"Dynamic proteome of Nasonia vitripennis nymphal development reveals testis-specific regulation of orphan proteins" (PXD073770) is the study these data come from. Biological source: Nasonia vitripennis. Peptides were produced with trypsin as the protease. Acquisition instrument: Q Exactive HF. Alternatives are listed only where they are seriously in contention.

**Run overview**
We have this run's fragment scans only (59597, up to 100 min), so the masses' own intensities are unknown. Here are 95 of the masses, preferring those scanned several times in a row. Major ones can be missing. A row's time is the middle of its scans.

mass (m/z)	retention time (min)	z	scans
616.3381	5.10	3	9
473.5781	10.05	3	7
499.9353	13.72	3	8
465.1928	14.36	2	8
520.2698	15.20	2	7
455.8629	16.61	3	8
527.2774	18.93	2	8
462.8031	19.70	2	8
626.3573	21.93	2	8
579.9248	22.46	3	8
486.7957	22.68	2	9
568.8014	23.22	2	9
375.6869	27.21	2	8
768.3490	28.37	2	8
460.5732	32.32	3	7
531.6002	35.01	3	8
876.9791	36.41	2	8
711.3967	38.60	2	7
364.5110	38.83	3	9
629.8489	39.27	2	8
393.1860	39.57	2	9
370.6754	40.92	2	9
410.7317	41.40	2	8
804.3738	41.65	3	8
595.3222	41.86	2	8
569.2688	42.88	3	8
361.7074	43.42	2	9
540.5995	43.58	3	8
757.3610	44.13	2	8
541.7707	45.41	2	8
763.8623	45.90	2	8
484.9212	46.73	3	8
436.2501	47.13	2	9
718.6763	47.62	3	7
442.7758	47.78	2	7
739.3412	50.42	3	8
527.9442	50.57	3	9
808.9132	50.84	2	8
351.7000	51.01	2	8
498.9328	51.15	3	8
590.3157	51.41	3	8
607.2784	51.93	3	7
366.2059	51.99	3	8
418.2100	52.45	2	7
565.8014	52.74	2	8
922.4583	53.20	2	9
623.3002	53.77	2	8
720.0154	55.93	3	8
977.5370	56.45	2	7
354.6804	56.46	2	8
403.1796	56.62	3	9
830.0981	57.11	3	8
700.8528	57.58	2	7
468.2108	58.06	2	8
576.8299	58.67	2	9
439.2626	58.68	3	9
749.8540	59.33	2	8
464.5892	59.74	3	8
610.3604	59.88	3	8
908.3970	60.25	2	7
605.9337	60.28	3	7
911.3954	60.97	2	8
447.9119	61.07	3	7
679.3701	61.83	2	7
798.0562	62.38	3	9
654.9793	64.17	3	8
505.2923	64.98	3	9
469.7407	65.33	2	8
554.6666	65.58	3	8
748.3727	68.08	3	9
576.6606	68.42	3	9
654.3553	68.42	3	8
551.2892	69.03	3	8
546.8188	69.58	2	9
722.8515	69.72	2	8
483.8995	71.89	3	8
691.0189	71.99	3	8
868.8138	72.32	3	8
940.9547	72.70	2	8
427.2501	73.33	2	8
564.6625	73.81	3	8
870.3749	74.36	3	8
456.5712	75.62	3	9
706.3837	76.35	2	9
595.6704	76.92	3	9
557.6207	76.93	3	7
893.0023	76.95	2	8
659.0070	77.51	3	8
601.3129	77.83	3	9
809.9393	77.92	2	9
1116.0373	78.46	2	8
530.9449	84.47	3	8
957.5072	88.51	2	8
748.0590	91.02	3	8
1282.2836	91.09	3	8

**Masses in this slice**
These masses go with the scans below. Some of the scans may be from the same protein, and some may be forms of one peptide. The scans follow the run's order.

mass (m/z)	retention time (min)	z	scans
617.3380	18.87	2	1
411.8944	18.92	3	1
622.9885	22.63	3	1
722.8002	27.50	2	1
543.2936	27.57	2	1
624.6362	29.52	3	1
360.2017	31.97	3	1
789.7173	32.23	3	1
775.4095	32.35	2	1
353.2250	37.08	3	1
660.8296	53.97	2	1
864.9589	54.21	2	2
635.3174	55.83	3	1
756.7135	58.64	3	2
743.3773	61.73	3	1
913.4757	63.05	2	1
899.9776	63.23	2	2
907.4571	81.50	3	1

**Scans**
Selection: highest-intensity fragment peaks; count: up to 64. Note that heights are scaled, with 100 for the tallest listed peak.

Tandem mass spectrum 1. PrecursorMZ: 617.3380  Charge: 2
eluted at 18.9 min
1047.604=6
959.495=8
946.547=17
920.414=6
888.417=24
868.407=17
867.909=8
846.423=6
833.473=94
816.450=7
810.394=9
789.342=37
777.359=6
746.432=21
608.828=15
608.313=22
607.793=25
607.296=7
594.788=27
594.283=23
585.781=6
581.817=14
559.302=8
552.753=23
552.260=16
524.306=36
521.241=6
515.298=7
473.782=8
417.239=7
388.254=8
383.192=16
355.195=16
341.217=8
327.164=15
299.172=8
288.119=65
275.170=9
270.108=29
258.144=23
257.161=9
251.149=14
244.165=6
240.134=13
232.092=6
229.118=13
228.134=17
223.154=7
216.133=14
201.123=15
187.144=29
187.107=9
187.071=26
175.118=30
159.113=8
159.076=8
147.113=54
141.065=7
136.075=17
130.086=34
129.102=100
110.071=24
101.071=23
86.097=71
Fragment assignments:
147.113 y1 +K
275.170 y2 +Q
388.254 y3 +L
746.432 y6 +KTE
833.473 y7 +S
417.239 y7^2+
946.547 y8 +I
473.782 y8^2+
1047.604 y9 +T
524.306 y9^2+
581.817 y10^2+ +D
187.071 b2 +AD
288.119 b3 +T
846.423 b8
959.495 b9 +L
129.102 y1-H2O
130.086 y1-NH3
257.161 y2-H2O
258.144 y2-NH3
816.450 y7-NH3
515.298 y9-H2O^2+
270.108 b3-H2O
383.192 b4-H2O
159.076 a2
608.828 precursor-NH3^2+
201.123 int IS
216.133 int SK
86.097 imm L/I
101.071 imm Q
Sequences that fit:
1. ADTISKTELQK	99%

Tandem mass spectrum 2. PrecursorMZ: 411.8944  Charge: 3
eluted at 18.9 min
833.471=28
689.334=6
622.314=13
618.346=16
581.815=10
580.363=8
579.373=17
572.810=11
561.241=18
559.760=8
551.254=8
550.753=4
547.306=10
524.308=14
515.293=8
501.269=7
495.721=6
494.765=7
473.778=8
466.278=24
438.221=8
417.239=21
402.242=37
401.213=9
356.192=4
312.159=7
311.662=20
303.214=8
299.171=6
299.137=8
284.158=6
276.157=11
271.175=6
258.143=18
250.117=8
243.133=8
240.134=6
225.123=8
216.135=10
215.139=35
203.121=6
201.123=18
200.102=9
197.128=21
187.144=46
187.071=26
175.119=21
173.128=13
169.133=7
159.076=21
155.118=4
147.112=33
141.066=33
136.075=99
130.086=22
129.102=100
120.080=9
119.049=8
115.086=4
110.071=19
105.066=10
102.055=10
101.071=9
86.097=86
The same neutral mass as scan 1, at another charge and at about the same time. The peaks in common include scan 1's b2, y1, y7, y7^2+, y8^2+, y9^2+ and y10^2+.
Fragment assignments:
147.112 y1 +K
618.346 y5
833.471 y7 +SK
417.239 y7^2+
473.778 y8^2+ +I
524.308 y9^2+ +T
581.815 y10^2+ +D
187.071 b2 +AD
129.102 y1-H2O
130.086 y1-NH3
258.143 y2-NH3
515.293 y9-H2O^2+
572.810 y10-H2O^2+
159.076 a2
86.097 imm L/I
101.071 imm Q
102.055 imm E
Sequences that fit:
1. ADTISKTELQK	99%

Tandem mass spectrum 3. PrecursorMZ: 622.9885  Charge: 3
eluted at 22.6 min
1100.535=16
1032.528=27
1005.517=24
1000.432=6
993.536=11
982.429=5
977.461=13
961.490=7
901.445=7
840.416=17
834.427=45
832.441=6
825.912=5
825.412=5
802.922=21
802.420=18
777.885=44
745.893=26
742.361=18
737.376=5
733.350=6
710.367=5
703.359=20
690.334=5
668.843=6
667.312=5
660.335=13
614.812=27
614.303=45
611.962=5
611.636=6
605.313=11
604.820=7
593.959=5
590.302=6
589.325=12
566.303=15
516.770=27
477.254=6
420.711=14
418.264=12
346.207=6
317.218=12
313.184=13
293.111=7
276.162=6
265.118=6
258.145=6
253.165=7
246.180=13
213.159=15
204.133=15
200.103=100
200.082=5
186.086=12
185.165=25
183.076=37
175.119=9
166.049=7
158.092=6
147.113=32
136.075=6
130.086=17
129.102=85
Fragment assignments:
147.113 y1 +K
204.133 y2 +G
317.218 y3 +L
418.264 y4 +T
993.536 y9
604.820 y11^2+ +SQ
668.843 y12^2+ +Q
742.361 y13^2+ +M(ox)
777.885 y14^2+ +A
834.427 y15^2+ +I
200.103 b2 +AQ
313.184 b3 +I
129.102 y1-H2O
130.086 y1-NH3
660.335 y12-NH3^2+
710.367 y13-CH4SO^2+
733.350 y13-H2O^2+
825.412 y15-H2O^2+
825.912 y15-NH3^2+
183.076 b2-NH3
Sequences that fit:
1. AQIAM(ox)QSQSHHTLTLGK	99%
Another precursor seems to contribute: LRPFSNGEAGAK (2+), giving y4 346.207, b8 901.445, y10 977.461, b11 1100.535

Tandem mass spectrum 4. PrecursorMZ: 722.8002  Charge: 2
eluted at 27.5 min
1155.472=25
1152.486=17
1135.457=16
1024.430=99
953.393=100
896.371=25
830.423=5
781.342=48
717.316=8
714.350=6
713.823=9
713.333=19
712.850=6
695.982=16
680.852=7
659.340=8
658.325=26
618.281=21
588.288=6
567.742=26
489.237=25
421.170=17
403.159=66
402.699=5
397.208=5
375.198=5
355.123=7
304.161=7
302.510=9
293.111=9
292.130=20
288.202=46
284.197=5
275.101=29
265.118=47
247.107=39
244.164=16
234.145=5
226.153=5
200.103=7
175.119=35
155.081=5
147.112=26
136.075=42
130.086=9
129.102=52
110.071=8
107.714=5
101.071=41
Fragment assignments:
175.119 y1 +R
304.161 y2 +E
375.198 y3 +A
489.237 y4 +N
618.281 y5 +E
781.342 y6 +Y
896.371 y7 +D
953.393 y8 +G
1024.430 y9 +A
1152.486 y10 +Q
293.111 b2 +EY
421.170 b3 +Q
1135.457 y10-NH3
567.742 y10-H2O^2+
275.101 b2-H2O
403.159 b3-H2O
265.118 a2
200.103 int QA
292.130 int YQ
101.071 imm Q
136.075 imm Y
Sequences that fit:
1. EYQAGDYENAER	99%

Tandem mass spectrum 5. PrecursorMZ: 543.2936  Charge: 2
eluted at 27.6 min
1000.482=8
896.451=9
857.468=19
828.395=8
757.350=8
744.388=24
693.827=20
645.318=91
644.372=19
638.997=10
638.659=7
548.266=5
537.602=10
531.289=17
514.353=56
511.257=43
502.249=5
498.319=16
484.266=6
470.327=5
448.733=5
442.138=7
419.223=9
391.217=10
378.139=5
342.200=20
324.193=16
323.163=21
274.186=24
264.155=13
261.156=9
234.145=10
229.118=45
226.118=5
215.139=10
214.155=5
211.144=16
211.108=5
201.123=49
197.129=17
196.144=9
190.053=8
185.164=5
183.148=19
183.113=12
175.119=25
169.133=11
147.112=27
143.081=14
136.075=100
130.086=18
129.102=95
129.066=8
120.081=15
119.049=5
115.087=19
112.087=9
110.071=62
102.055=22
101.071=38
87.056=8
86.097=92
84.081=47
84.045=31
Fragment assignments:
147.112 y1 +K
234.145 y2 +S
419.223 y4 +GQ
548.266 y5 +E
645.318 y6 +P
323.163 y6^2+
744.388 y7 +V
857.468 y8 +I
229.118 b2 +EV
342.200 b3 +I
129.102 y1-H2O
130.086 y1-NH3
211.108 b2-H2O
324.193 b3-H2O
102.055 a1
201.123 a2
84.045 imm E-H2O
84.081 imm K-NH3
86.097 imm L/I
101.071 imm Q
Sequences that fit:
1. EVIVPEGQSK	99%

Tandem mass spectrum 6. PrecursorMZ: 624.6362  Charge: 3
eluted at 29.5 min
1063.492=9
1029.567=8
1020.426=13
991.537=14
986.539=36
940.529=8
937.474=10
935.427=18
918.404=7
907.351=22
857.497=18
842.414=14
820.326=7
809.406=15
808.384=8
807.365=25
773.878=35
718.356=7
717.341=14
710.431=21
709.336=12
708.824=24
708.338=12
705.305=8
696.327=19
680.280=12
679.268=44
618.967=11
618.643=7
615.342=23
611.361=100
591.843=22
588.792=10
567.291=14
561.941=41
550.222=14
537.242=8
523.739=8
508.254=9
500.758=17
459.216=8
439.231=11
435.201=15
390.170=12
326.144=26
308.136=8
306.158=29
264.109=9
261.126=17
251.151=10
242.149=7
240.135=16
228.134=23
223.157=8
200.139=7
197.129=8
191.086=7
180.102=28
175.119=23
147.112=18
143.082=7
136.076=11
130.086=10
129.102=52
Fragment assignments:
175.119 y1 +R
306.158 y2 +M
435.201 y3 +E
550.222 y4 +D
679.268 y5 +E
807.365 y6 +K
935.427 y7 +Q
1063.492 y8 +Q
588.792 y9^2+ +L
717.341 y11^2+ +QE
773.878 y12^2+ +L
842.414 y13^2+ +H
561.941 y13^3+
326.144 b3 +STH
439.231 b4 +L
567.291 b5 +Q
696.327 b6 +E
809.406 b7 +L
937.474 b8 +Q
918.404 y7-NH3
459.216 y7-H2O^2+
523.739 y8-NH3^2+
708.338 y11-H2O^2+
708.824 y11-NH3^2+
308.136 b3-H2O
618.643 precursor-H2O^3+
618.967 precursor-NH3^3+
508.254 int HLQE
Sequences that fit:
1. STHLQELQQKEDEMR	99%

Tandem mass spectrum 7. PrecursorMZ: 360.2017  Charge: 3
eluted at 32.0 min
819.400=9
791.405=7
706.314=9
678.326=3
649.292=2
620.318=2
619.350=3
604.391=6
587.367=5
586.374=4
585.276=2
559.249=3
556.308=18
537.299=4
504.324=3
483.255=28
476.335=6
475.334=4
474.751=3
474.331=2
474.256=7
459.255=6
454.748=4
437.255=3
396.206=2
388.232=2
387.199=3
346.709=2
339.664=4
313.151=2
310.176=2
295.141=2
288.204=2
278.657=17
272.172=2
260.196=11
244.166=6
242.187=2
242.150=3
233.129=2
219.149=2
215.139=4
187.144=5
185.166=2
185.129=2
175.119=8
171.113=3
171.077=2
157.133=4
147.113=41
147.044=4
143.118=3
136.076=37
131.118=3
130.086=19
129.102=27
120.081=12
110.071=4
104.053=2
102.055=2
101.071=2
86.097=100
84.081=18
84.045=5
Fragment assignments:
147.113 y1 +K
260.196 y2 +L
346.709 y5^2+ +REF
454.748 y7^2+ +TD
483.255 y8^2+ +G
171.113 b2 +LG
819.400 b7
129.102 y1-H2O
130.086 y1-NH3
242.187 y2-H2O
474.256 y8-H2O^2+
143.118 a2
244.166 a3
791.405 a7
84.045 imm E-H2O
84.081 imm K-NH3
86.097 imm L/I
102.055 imm E
120.081 imm F
Sequences that fit:
1. LGTDREFLK	80%

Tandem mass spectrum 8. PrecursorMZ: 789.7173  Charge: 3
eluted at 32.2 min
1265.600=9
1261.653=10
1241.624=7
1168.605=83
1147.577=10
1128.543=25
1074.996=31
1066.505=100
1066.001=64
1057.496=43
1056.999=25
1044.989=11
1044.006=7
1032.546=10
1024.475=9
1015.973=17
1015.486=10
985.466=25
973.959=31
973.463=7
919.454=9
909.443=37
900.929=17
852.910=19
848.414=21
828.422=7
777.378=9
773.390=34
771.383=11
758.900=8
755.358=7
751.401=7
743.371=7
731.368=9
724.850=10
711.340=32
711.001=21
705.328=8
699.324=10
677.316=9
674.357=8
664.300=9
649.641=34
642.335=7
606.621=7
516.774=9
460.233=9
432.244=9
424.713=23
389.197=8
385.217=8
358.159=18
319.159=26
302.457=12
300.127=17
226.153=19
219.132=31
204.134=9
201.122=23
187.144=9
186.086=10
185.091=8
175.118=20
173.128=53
Fragment assignments:
219.132 y2 +IS
724.850 y13^2+
664.300 b6
777.378 b7 +I
389.197 b7^2+
848.414 b8 +A
424.713 b8^2+
919.454 b9 +A
460.233 b9^2+
1032.546 b10 +I
516.774 b10^2+
1147.577 b11 +D
731.368 b14^2+ +KAD
909.443 b17^2+ +NQN
973.959 b18^2+ +E
1024.475 b19^2+ +T
1074.996 b20^2+ +T
201.122 y2-H2O
900.929 b17-NH3^2+
1015.486 b19-H2O^2+
1015.973 b19-NH3^2+
1066.001 b20-H2O^2+
1066.505 b20-NH3^2+
226.153 int KP
Sequences that fit:
1. GEKPDHIAAIDKADNQNETTIS	99%

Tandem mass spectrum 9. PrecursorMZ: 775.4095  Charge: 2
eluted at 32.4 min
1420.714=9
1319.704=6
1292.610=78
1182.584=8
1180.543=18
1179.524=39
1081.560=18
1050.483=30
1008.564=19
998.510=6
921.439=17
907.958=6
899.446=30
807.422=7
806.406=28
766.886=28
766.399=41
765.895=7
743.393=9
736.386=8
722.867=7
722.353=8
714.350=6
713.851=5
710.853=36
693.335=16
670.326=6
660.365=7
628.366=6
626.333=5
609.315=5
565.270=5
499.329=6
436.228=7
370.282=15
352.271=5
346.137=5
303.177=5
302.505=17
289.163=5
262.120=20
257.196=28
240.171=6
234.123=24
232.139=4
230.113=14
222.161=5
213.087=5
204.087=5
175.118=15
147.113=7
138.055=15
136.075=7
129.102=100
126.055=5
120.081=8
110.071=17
Fragment assignments:
175.118 y1 +R
289.163 y2 +N
436.228 y3 +F
565.270 y4 +E
693.335 y5 +Q
806.406 y6 +I
921.439 y7 +D
1050.483 y8 +E
1179.524 y9 +E
1292.610 y10 +L
1420.714 y11 +K
710.853 y11^2+
257.196 b2 +KK
370.282 b3 +L
499.329 b4 +E
628.366 b5 +E
743.393 b6 +D
240.171 b2-NH3
352.271 b3-H2O
765.895 precursor-H2O^2+
766.399 precursor-NH3^2+
234.123 int FN-CO
262.120 int FN
120.081 imm F
Sequences that fit:
1. KKLEEDIQEFNR at M+1	99%

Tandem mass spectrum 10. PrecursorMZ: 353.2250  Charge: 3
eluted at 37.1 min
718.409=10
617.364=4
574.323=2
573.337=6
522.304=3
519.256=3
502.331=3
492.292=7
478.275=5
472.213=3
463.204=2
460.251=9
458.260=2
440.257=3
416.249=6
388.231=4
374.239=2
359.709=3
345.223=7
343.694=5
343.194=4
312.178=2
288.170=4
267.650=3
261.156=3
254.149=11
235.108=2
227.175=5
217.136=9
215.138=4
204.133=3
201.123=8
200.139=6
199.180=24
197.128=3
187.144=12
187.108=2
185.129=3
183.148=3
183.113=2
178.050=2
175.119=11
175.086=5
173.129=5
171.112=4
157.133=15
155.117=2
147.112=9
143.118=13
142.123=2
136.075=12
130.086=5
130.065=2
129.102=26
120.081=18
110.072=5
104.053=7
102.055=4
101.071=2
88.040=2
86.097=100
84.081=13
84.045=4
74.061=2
Fragment assignments:
147.112 y1 +K
74.061 y1^2+
261.156 y2 +N
374.239 y3 +L
502.331 y4 +K
617.364 y5 +D
718.409 y6 +T
359.709 y6^2+
416.249 y7^2+ +L
227.175 b2 +LI
129.102 y1-H2O
130.086 y1-NH3
199.180 a2
458.260 int LTDK
84.081 imm K-NH3
86.097 imm L/I
88.040 imm D
Sequences that fit:
1. LILTDKLNK	99%

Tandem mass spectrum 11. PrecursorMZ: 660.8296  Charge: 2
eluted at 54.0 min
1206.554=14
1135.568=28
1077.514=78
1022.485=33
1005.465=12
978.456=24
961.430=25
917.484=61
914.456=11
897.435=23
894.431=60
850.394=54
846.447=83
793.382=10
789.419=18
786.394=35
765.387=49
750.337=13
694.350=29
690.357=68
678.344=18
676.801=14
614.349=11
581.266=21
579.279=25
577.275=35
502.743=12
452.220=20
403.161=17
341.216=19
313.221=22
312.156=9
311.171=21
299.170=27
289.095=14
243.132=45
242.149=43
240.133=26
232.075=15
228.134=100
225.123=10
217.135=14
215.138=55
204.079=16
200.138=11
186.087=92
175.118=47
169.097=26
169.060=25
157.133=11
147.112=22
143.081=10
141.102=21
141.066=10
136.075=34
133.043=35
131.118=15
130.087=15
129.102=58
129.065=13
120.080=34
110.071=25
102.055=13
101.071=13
Fragment assignments:
175.118 y1 +R
452.220 y3 +NY
581.266 y4 +E
694.350 y5 +L
765.387 y6 +A
894.431 y7 +E
1022.485 y8 +Q
1135.568 y9 +L
186.087 b2 +GQ
299.170 b3 +L
1005.465 y8-NH3
502.743 y8-H2O^2+
169.060 b2-NH3
101.071 imm Q
102.055 imm E
136.075 imm Y
Sequences that fit:
1. GQLQEALENYR	99%
Another precursor seems to contribute: IEC(cam)AGVIC(cam)LER (2+), giving b2 243.132, b3 403.161, y4 577.275, y5 690.357, y7 846.447, y8 917.484, y9 1077.514, y10 1206.554

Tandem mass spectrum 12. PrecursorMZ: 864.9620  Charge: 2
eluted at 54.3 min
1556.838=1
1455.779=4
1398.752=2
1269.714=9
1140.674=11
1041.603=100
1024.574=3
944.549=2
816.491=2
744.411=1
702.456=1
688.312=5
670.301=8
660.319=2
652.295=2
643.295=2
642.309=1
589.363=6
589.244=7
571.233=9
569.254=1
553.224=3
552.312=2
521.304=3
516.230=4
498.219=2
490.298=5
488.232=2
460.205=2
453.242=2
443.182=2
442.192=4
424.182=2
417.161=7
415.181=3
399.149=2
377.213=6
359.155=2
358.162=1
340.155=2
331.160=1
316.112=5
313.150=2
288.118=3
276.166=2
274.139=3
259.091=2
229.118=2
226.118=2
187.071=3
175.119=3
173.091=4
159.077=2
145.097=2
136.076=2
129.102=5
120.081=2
Fragment assignments:
175.119 y1 +R
276.166 y2 +T
377.213 y3 +T
490.298 y4 +I
589.363 y5 +V
702.456 y6 +I
816.491 y7 +N
944.549 y8 +Q
1041.603 y9 +P
521.304 y9^2+
1140.674 y10 +V
1269.714 y11 +E
1398.752 y12 +E
1455.779 y13 +G
173.091 b2 +TA
274.139 b3 +T
331.160 b4 +G
460.205 b5 +E
589.244 b6 +E
688.312 b7 +V
1024.574 y9-NH3
313.150 b4-H2O
442.192 b5-H2O
571.233 b6-H2O
670.301 b7-H2O
145.097 a2
660.319 a7
159.077 int TG
187.071 int GE
226.118 int PQ
229.118 int EV
259.091 int EE
288.118 int TGE
316.112 int GEE
358.162 int EEV
359.155 int ATGE
415.181 int GEEV
417.161 int TGEE
453.242 int PQNI
552.312 int PQNIV
Sequences that fit:
1. TATGEEVPQNIVITTR	99%

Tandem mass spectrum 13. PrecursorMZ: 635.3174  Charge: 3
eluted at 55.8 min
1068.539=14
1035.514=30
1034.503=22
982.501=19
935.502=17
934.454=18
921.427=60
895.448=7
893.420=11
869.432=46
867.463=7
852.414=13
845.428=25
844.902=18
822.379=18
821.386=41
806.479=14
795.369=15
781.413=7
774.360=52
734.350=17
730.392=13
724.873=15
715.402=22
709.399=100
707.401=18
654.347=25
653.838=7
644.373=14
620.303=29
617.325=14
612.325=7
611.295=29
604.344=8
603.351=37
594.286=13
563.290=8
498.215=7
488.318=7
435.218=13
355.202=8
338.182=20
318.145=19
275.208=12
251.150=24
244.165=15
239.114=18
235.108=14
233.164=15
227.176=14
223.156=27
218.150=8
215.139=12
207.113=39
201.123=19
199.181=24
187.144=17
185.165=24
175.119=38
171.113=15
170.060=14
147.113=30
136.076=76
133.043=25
Fragment assignments:
147.113 y1 +K
709.399 y7
355.202 y7^2+
869.432 y8 +C(cam)
435.218 y8^2+
982.501 y9 +I
239.114 b2 +TH
338.182 b3 +V
498.215 b4 +C(cam)
611.295 b5 +L
774.360 b6 +Y
921.427 b7 +F
1034.503 b8 +I
822.379 b14^2+
852.414 y8-NH3
563.290 int PTGHGL
133.043 imm C(cam)
136.076 imm Y
1035.514 b8 isotope
Sequences that fit:
1. THVC(cam)LYFIC(cam)PTGHGLK at M+1	99%

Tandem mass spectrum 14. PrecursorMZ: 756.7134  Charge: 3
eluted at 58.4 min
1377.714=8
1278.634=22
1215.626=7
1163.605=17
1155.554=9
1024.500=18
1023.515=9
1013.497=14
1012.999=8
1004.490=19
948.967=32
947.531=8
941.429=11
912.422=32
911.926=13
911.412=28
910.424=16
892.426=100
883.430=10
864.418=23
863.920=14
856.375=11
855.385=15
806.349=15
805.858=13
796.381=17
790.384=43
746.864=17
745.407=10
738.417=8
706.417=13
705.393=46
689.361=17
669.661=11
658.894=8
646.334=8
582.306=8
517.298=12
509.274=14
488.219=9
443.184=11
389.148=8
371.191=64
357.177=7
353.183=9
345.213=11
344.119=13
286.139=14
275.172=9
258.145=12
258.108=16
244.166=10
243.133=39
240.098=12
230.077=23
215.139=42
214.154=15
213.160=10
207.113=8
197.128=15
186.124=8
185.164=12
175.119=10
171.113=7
Fragment assignments:
275.172 y2 +QK
509.274 y4 +SF
705.393 y6 +PV
947.531 y8 +NK
1163.605 y10 +SE
582.306 y10^2+
1278.634 y11 +D
1377.714 y12 +V
689.361 y12^2+
746.864 y13^2+ +D
790.384 y14^2+ +S
863.920 y15^2+ +F
892.426 y16^2+ +G
948.967 y17^2+ +I
1012.999 y18^2+ +Q
243.133 b2 +LE
371.191 b3 +Q
258.145 y2-NH3
883.430 y16-H2O^2+
1004.490 y18-NH3^2+
353.183 b3-H2O
215.139 a2
171.113 int IG
197.128 int PV
240.098 int EQ-H2O
258.108 int EQ
864.418 y15^2+ isotope
1013.497 y18^2+ isotope
Sequences that fit:
1. LEQIGFSDVDSENKPVSFQK at M+1	99%

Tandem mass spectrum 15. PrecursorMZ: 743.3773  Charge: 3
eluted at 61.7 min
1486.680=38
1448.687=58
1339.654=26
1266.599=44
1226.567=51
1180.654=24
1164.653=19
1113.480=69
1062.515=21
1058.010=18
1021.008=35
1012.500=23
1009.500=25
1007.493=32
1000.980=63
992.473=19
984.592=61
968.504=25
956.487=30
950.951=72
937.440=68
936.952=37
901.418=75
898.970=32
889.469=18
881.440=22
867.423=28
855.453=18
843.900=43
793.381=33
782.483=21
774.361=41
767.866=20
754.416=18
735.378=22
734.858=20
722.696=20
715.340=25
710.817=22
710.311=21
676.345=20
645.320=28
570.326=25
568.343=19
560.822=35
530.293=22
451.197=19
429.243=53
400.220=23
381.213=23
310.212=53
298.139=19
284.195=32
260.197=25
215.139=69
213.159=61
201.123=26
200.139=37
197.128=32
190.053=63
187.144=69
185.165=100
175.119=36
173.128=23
Fragment assignments:
381.213 y3 +SFK
867.423 y7
1266.599 y11
715.340 y12^2+ +Y
1486.680 y13 +G
793.381 y14^2+ +V
843.900 y15^2+ +T
901.418 y16^2+ +D
950.951 y17^2+ +V
1007.493 y18^2+ +I
1058.010 y19^2+ +T
215.139 b2 +LT
197.128 b2-H2O
310.212 b3-H2O
187.144 a2
Sequences that fit:
1. LTIVDTVGYGDQVNKEDSFK	99%

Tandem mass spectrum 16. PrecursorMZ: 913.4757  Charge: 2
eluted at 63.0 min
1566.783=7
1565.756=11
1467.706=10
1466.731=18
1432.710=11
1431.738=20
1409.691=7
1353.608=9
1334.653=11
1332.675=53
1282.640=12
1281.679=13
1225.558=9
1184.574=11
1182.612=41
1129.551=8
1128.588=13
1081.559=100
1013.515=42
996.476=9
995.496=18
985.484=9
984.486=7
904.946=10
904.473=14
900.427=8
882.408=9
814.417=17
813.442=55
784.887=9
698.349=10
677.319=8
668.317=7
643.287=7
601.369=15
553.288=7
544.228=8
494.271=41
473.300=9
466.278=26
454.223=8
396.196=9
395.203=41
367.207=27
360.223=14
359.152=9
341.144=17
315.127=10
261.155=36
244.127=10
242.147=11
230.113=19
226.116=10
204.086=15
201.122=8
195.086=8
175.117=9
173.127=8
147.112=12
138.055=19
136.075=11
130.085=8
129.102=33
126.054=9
Fragment assignments:
147.112 y1 +K
261.155 y2 +N
360.223 y3 +V
473.300 y4 +L
601.369 y5 +Q
813.442 y7 +PD
1128.588 y10 +DSL
1332.675 y12 +GF
1431.738 y13 +V
201.122 b2 +LS
395.203 b4 +GH
494.271 b5 +V
698.349 b7 +GF
900.427 b9 +DS
1013.515 b10 +L
677.319 b13^2+ +PDQ
1466.731 b14 +L
129.102 y1-H2O
130.085 y1-NH3
244.127 y2-NH3
882.408 b9-H2O
995.496 b10-H2O
668.317 b13-H2O^2+
173.127 a2
367.207 a4
466.278 a5
904.473 precursor-H2O^2+
904.946 precursor-NH3^2+
195.086 int GH
242.147 int QL
341.144 int PDQ
Sequences that fit:
1. LSGHVGFDSLPDQLVNK	99%

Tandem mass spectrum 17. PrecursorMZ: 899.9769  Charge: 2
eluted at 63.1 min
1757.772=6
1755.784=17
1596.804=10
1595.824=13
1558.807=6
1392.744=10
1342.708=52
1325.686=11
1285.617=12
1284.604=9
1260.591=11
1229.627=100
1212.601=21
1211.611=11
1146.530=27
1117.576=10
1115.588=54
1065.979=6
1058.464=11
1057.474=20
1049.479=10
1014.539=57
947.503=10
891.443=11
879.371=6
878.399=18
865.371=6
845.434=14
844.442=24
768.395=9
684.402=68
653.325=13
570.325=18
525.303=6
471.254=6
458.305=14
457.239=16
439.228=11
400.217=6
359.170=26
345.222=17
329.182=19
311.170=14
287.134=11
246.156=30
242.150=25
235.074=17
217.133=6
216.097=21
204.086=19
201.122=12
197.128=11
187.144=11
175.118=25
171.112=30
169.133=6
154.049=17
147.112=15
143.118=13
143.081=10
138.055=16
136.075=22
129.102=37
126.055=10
Fragment assignments:
175.118 y1 +R
246.156 y2 +A
345.222 y3 +V
458.305 y4 +L
684.402 y6 +PE
1014.539 y9 +LGC(cam)
1115.588 y10 +T
1229.627 y11 +N
1342.708 y12 +L
171.112 b2 +VA
242.150 b3 +A
329.182 b4 +S
457.239 b5 +Q
570.325 b6 +L
1212.601 b12
1211.611 y11-H2O
1325.686 y12-NH3
311.170 b4-H2O
439.228 b5-H2O
143.118 a2
143.081 int AA
216.097 int SQ
287.134 int ASQ
400.217 int ASQL
Sequences that fit:
1. VAASQLNTLGC(cam)PELVAR	99%

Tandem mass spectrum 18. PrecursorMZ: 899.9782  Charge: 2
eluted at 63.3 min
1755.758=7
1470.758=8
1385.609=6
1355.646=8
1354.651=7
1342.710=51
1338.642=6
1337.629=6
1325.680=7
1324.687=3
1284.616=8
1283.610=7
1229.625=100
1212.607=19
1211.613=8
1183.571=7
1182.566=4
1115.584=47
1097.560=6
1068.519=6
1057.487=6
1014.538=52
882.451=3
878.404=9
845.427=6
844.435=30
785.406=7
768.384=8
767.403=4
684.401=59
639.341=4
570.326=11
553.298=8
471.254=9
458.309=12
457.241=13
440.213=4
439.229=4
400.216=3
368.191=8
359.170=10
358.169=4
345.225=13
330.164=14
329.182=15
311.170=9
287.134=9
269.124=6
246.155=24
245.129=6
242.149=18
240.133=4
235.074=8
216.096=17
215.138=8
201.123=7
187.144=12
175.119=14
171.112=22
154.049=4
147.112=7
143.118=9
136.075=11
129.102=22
Same precursor as scan 17 and at about the same time. Shared peaks include that scan's y2, y3, y4, y6, y9, y10, y11 and y12.
Fragment assignments:
175.119 y1 +R
246.155 y2 +A
345.225 y3 +V
458.309 y4 +L
684.401 y6 +PE
844.435 y7 +C(cam)
1014.538 y9 +LG
1115.584 y10 +T
1229.625 y11 +N
1342.710 y12 +L
1470.758 y13 +Q
171.112 b2 +VA
242.149 b3 +A
329.182 b4 +S
457.241 b5 +Q
570.326 b6 +L
785.406 b8 +NT
1212.607 b12
1211.613 y11-H2O
1324.687 y12-H2O
1325.680 y12-NH3
311.170 b4-H2O
439.229 b5-H2O
440.213 b5-NH3
553.298 b6-NH3
767.403 b8-H2O
768.384 b8-NH3
143.118 a2
187.144 int TL-CO
215.138 int TL
216.096 int SQ
269.124 int ASQ-H2O
287.134 int ASQ
358.169 int AASQ
400.216 int ASQL
Sequences that fit:
1. VAASQLNTLGC(cam)PELVAR	99%

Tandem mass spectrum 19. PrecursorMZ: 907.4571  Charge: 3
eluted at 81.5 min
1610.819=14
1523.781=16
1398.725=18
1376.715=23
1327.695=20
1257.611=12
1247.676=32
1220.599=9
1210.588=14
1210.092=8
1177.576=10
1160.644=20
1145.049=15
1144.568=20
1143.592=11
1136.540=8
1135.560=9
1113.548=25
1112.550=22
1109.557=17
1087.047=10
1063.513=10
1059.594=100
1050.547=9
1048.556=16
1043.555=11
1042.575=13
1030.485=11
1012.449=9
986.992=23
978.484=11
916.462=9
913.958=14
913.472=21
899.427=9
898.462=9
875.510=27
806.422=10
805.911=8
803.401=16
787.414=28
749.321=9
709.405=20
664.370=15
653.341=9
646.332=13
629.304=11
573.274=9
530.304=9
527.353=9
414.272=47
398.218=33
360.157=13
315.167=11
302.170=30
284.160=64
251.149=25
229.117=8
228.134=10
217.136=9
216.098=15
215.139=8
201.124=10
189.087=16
Fragment assignments:
414.272 y4
527.353 y5 +L
875.510 y8 +PHN
1059.594 y10 +PS
530.304 y10^2+
1160.644 y11 +T
1247.676 y12 +S
1376.715 y13 +E
1523.781 y14 +F
1610.819 y15 +S
805.911 y15^2+
986.992 y18^2+ +FNT
1087.047 y20^2+ +SL
1144.568 y21^2+ +D
1210.092 y22^2+ +M
189.087 b2 +ST
302.170 b3 +L
1042.575 y10-NH3
978.484 y18-NH3^2+
1135.560 y21-H2O^2+
1257.611 y23-H2O^2+
284.160 b3-H2O
201.124 int SL
215.139 int TL
216.098 int NT
228.134 int NL
360.157 int LMD
646.332 int PSPHNL
1210.588 y22^2+ isotope
Sequences that fit:
1. STLMDSLFNTSFESTPSPHNLPAVK	90%

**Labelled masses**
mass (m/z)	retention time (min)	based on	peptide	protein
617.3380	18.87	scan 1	ADTISKTELQK	Septin (A0A7M7Q455)
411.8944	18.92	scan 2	ADTISKTELQK	Septin (A0A7M7Q455)
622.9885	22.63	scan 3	AQIAM(ox)QSQSHHTLTLGK	Septin (A0A7M7Q455)
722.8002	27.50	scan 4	EYQAGDYENAER	protein O-GlcNAc transferase (A0A7M7LV60)
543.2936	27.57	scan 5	EVIVPEGQSK	protein O-GlcNAc transferase (A0A7M7LV60)
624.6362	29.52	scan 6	STHLQELQQKEDEMR	Septin (A0A7M7Q455)
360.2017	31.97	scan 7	LGTDREFLK (uncertain)	protein O-GlcNAc transferase (A0A7M7LV60), if the peptide is right
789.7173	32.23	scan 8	GEKPDHIAAIDKADNQNETTIS	protein O-GlcNAc transferase (A0A7M7LV60)
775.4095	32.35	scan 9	KKLEEDIQEFNR at M+1	Septin (A0A7M7Q455)
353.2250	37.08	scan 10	LILTDKLNK	protein O-GlcNAc transferase (A0A7M7LV60)
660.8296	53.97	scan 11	GQLQEALENYR	protein O-GlcNAc transferase (A0A7M7LV60)
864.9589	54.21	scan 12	TATGEEVPQNIVITTR	protein O-GlcNAc transferase (A0A7M7LV60)
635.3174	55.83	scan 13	THVC(cam)LYFIC(cam)PTGHGLK at M+1	Septin (A0A7M7Q455)
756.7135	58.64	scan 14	LEQIGFSDVDSENKPVSFQK at M+1	Septin (A0A7M7Q455)
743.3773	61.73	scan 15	LTIVDTVGYGDQVNKEDSFK	Septin (A0A7M7Q455)
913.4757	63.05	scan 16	LSGHVGFDSLPDQLVNK	Septin (A0A7M7Q455)
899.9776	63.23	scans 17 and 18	VAASQLNTLGC(cam)PELVAR	protein O-GlcNAc transferase (A0A7M7LV60)
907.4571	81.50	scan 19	STLMDSLFNTSFESTPSPHNLPAVK	Septin (A0A7M7Q455)

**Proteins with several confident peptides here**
- Scans 1, 2, 3, 6, 9, 13, 14, 15, 16 and 19: 9 peptides of Septin (A0A7M7Q455). These scans cover residues 20-36, 57-81, 98-117, 149-164, 187-197, 304-323, 330-344, 388-399 and 402-418 of its 422 residues.
- Scans 4, 5, 8, 10, 11, 12, 17 and 18: 7 peptides of protein O-GlcNAc transferase (A0A7M7LV60). These scans cover residues 104-115, 176-186, 789-797, 827-836, 886-901, 1024-1040 and 1099-1120 of its 1120 residues. Scan 7 may belong here too.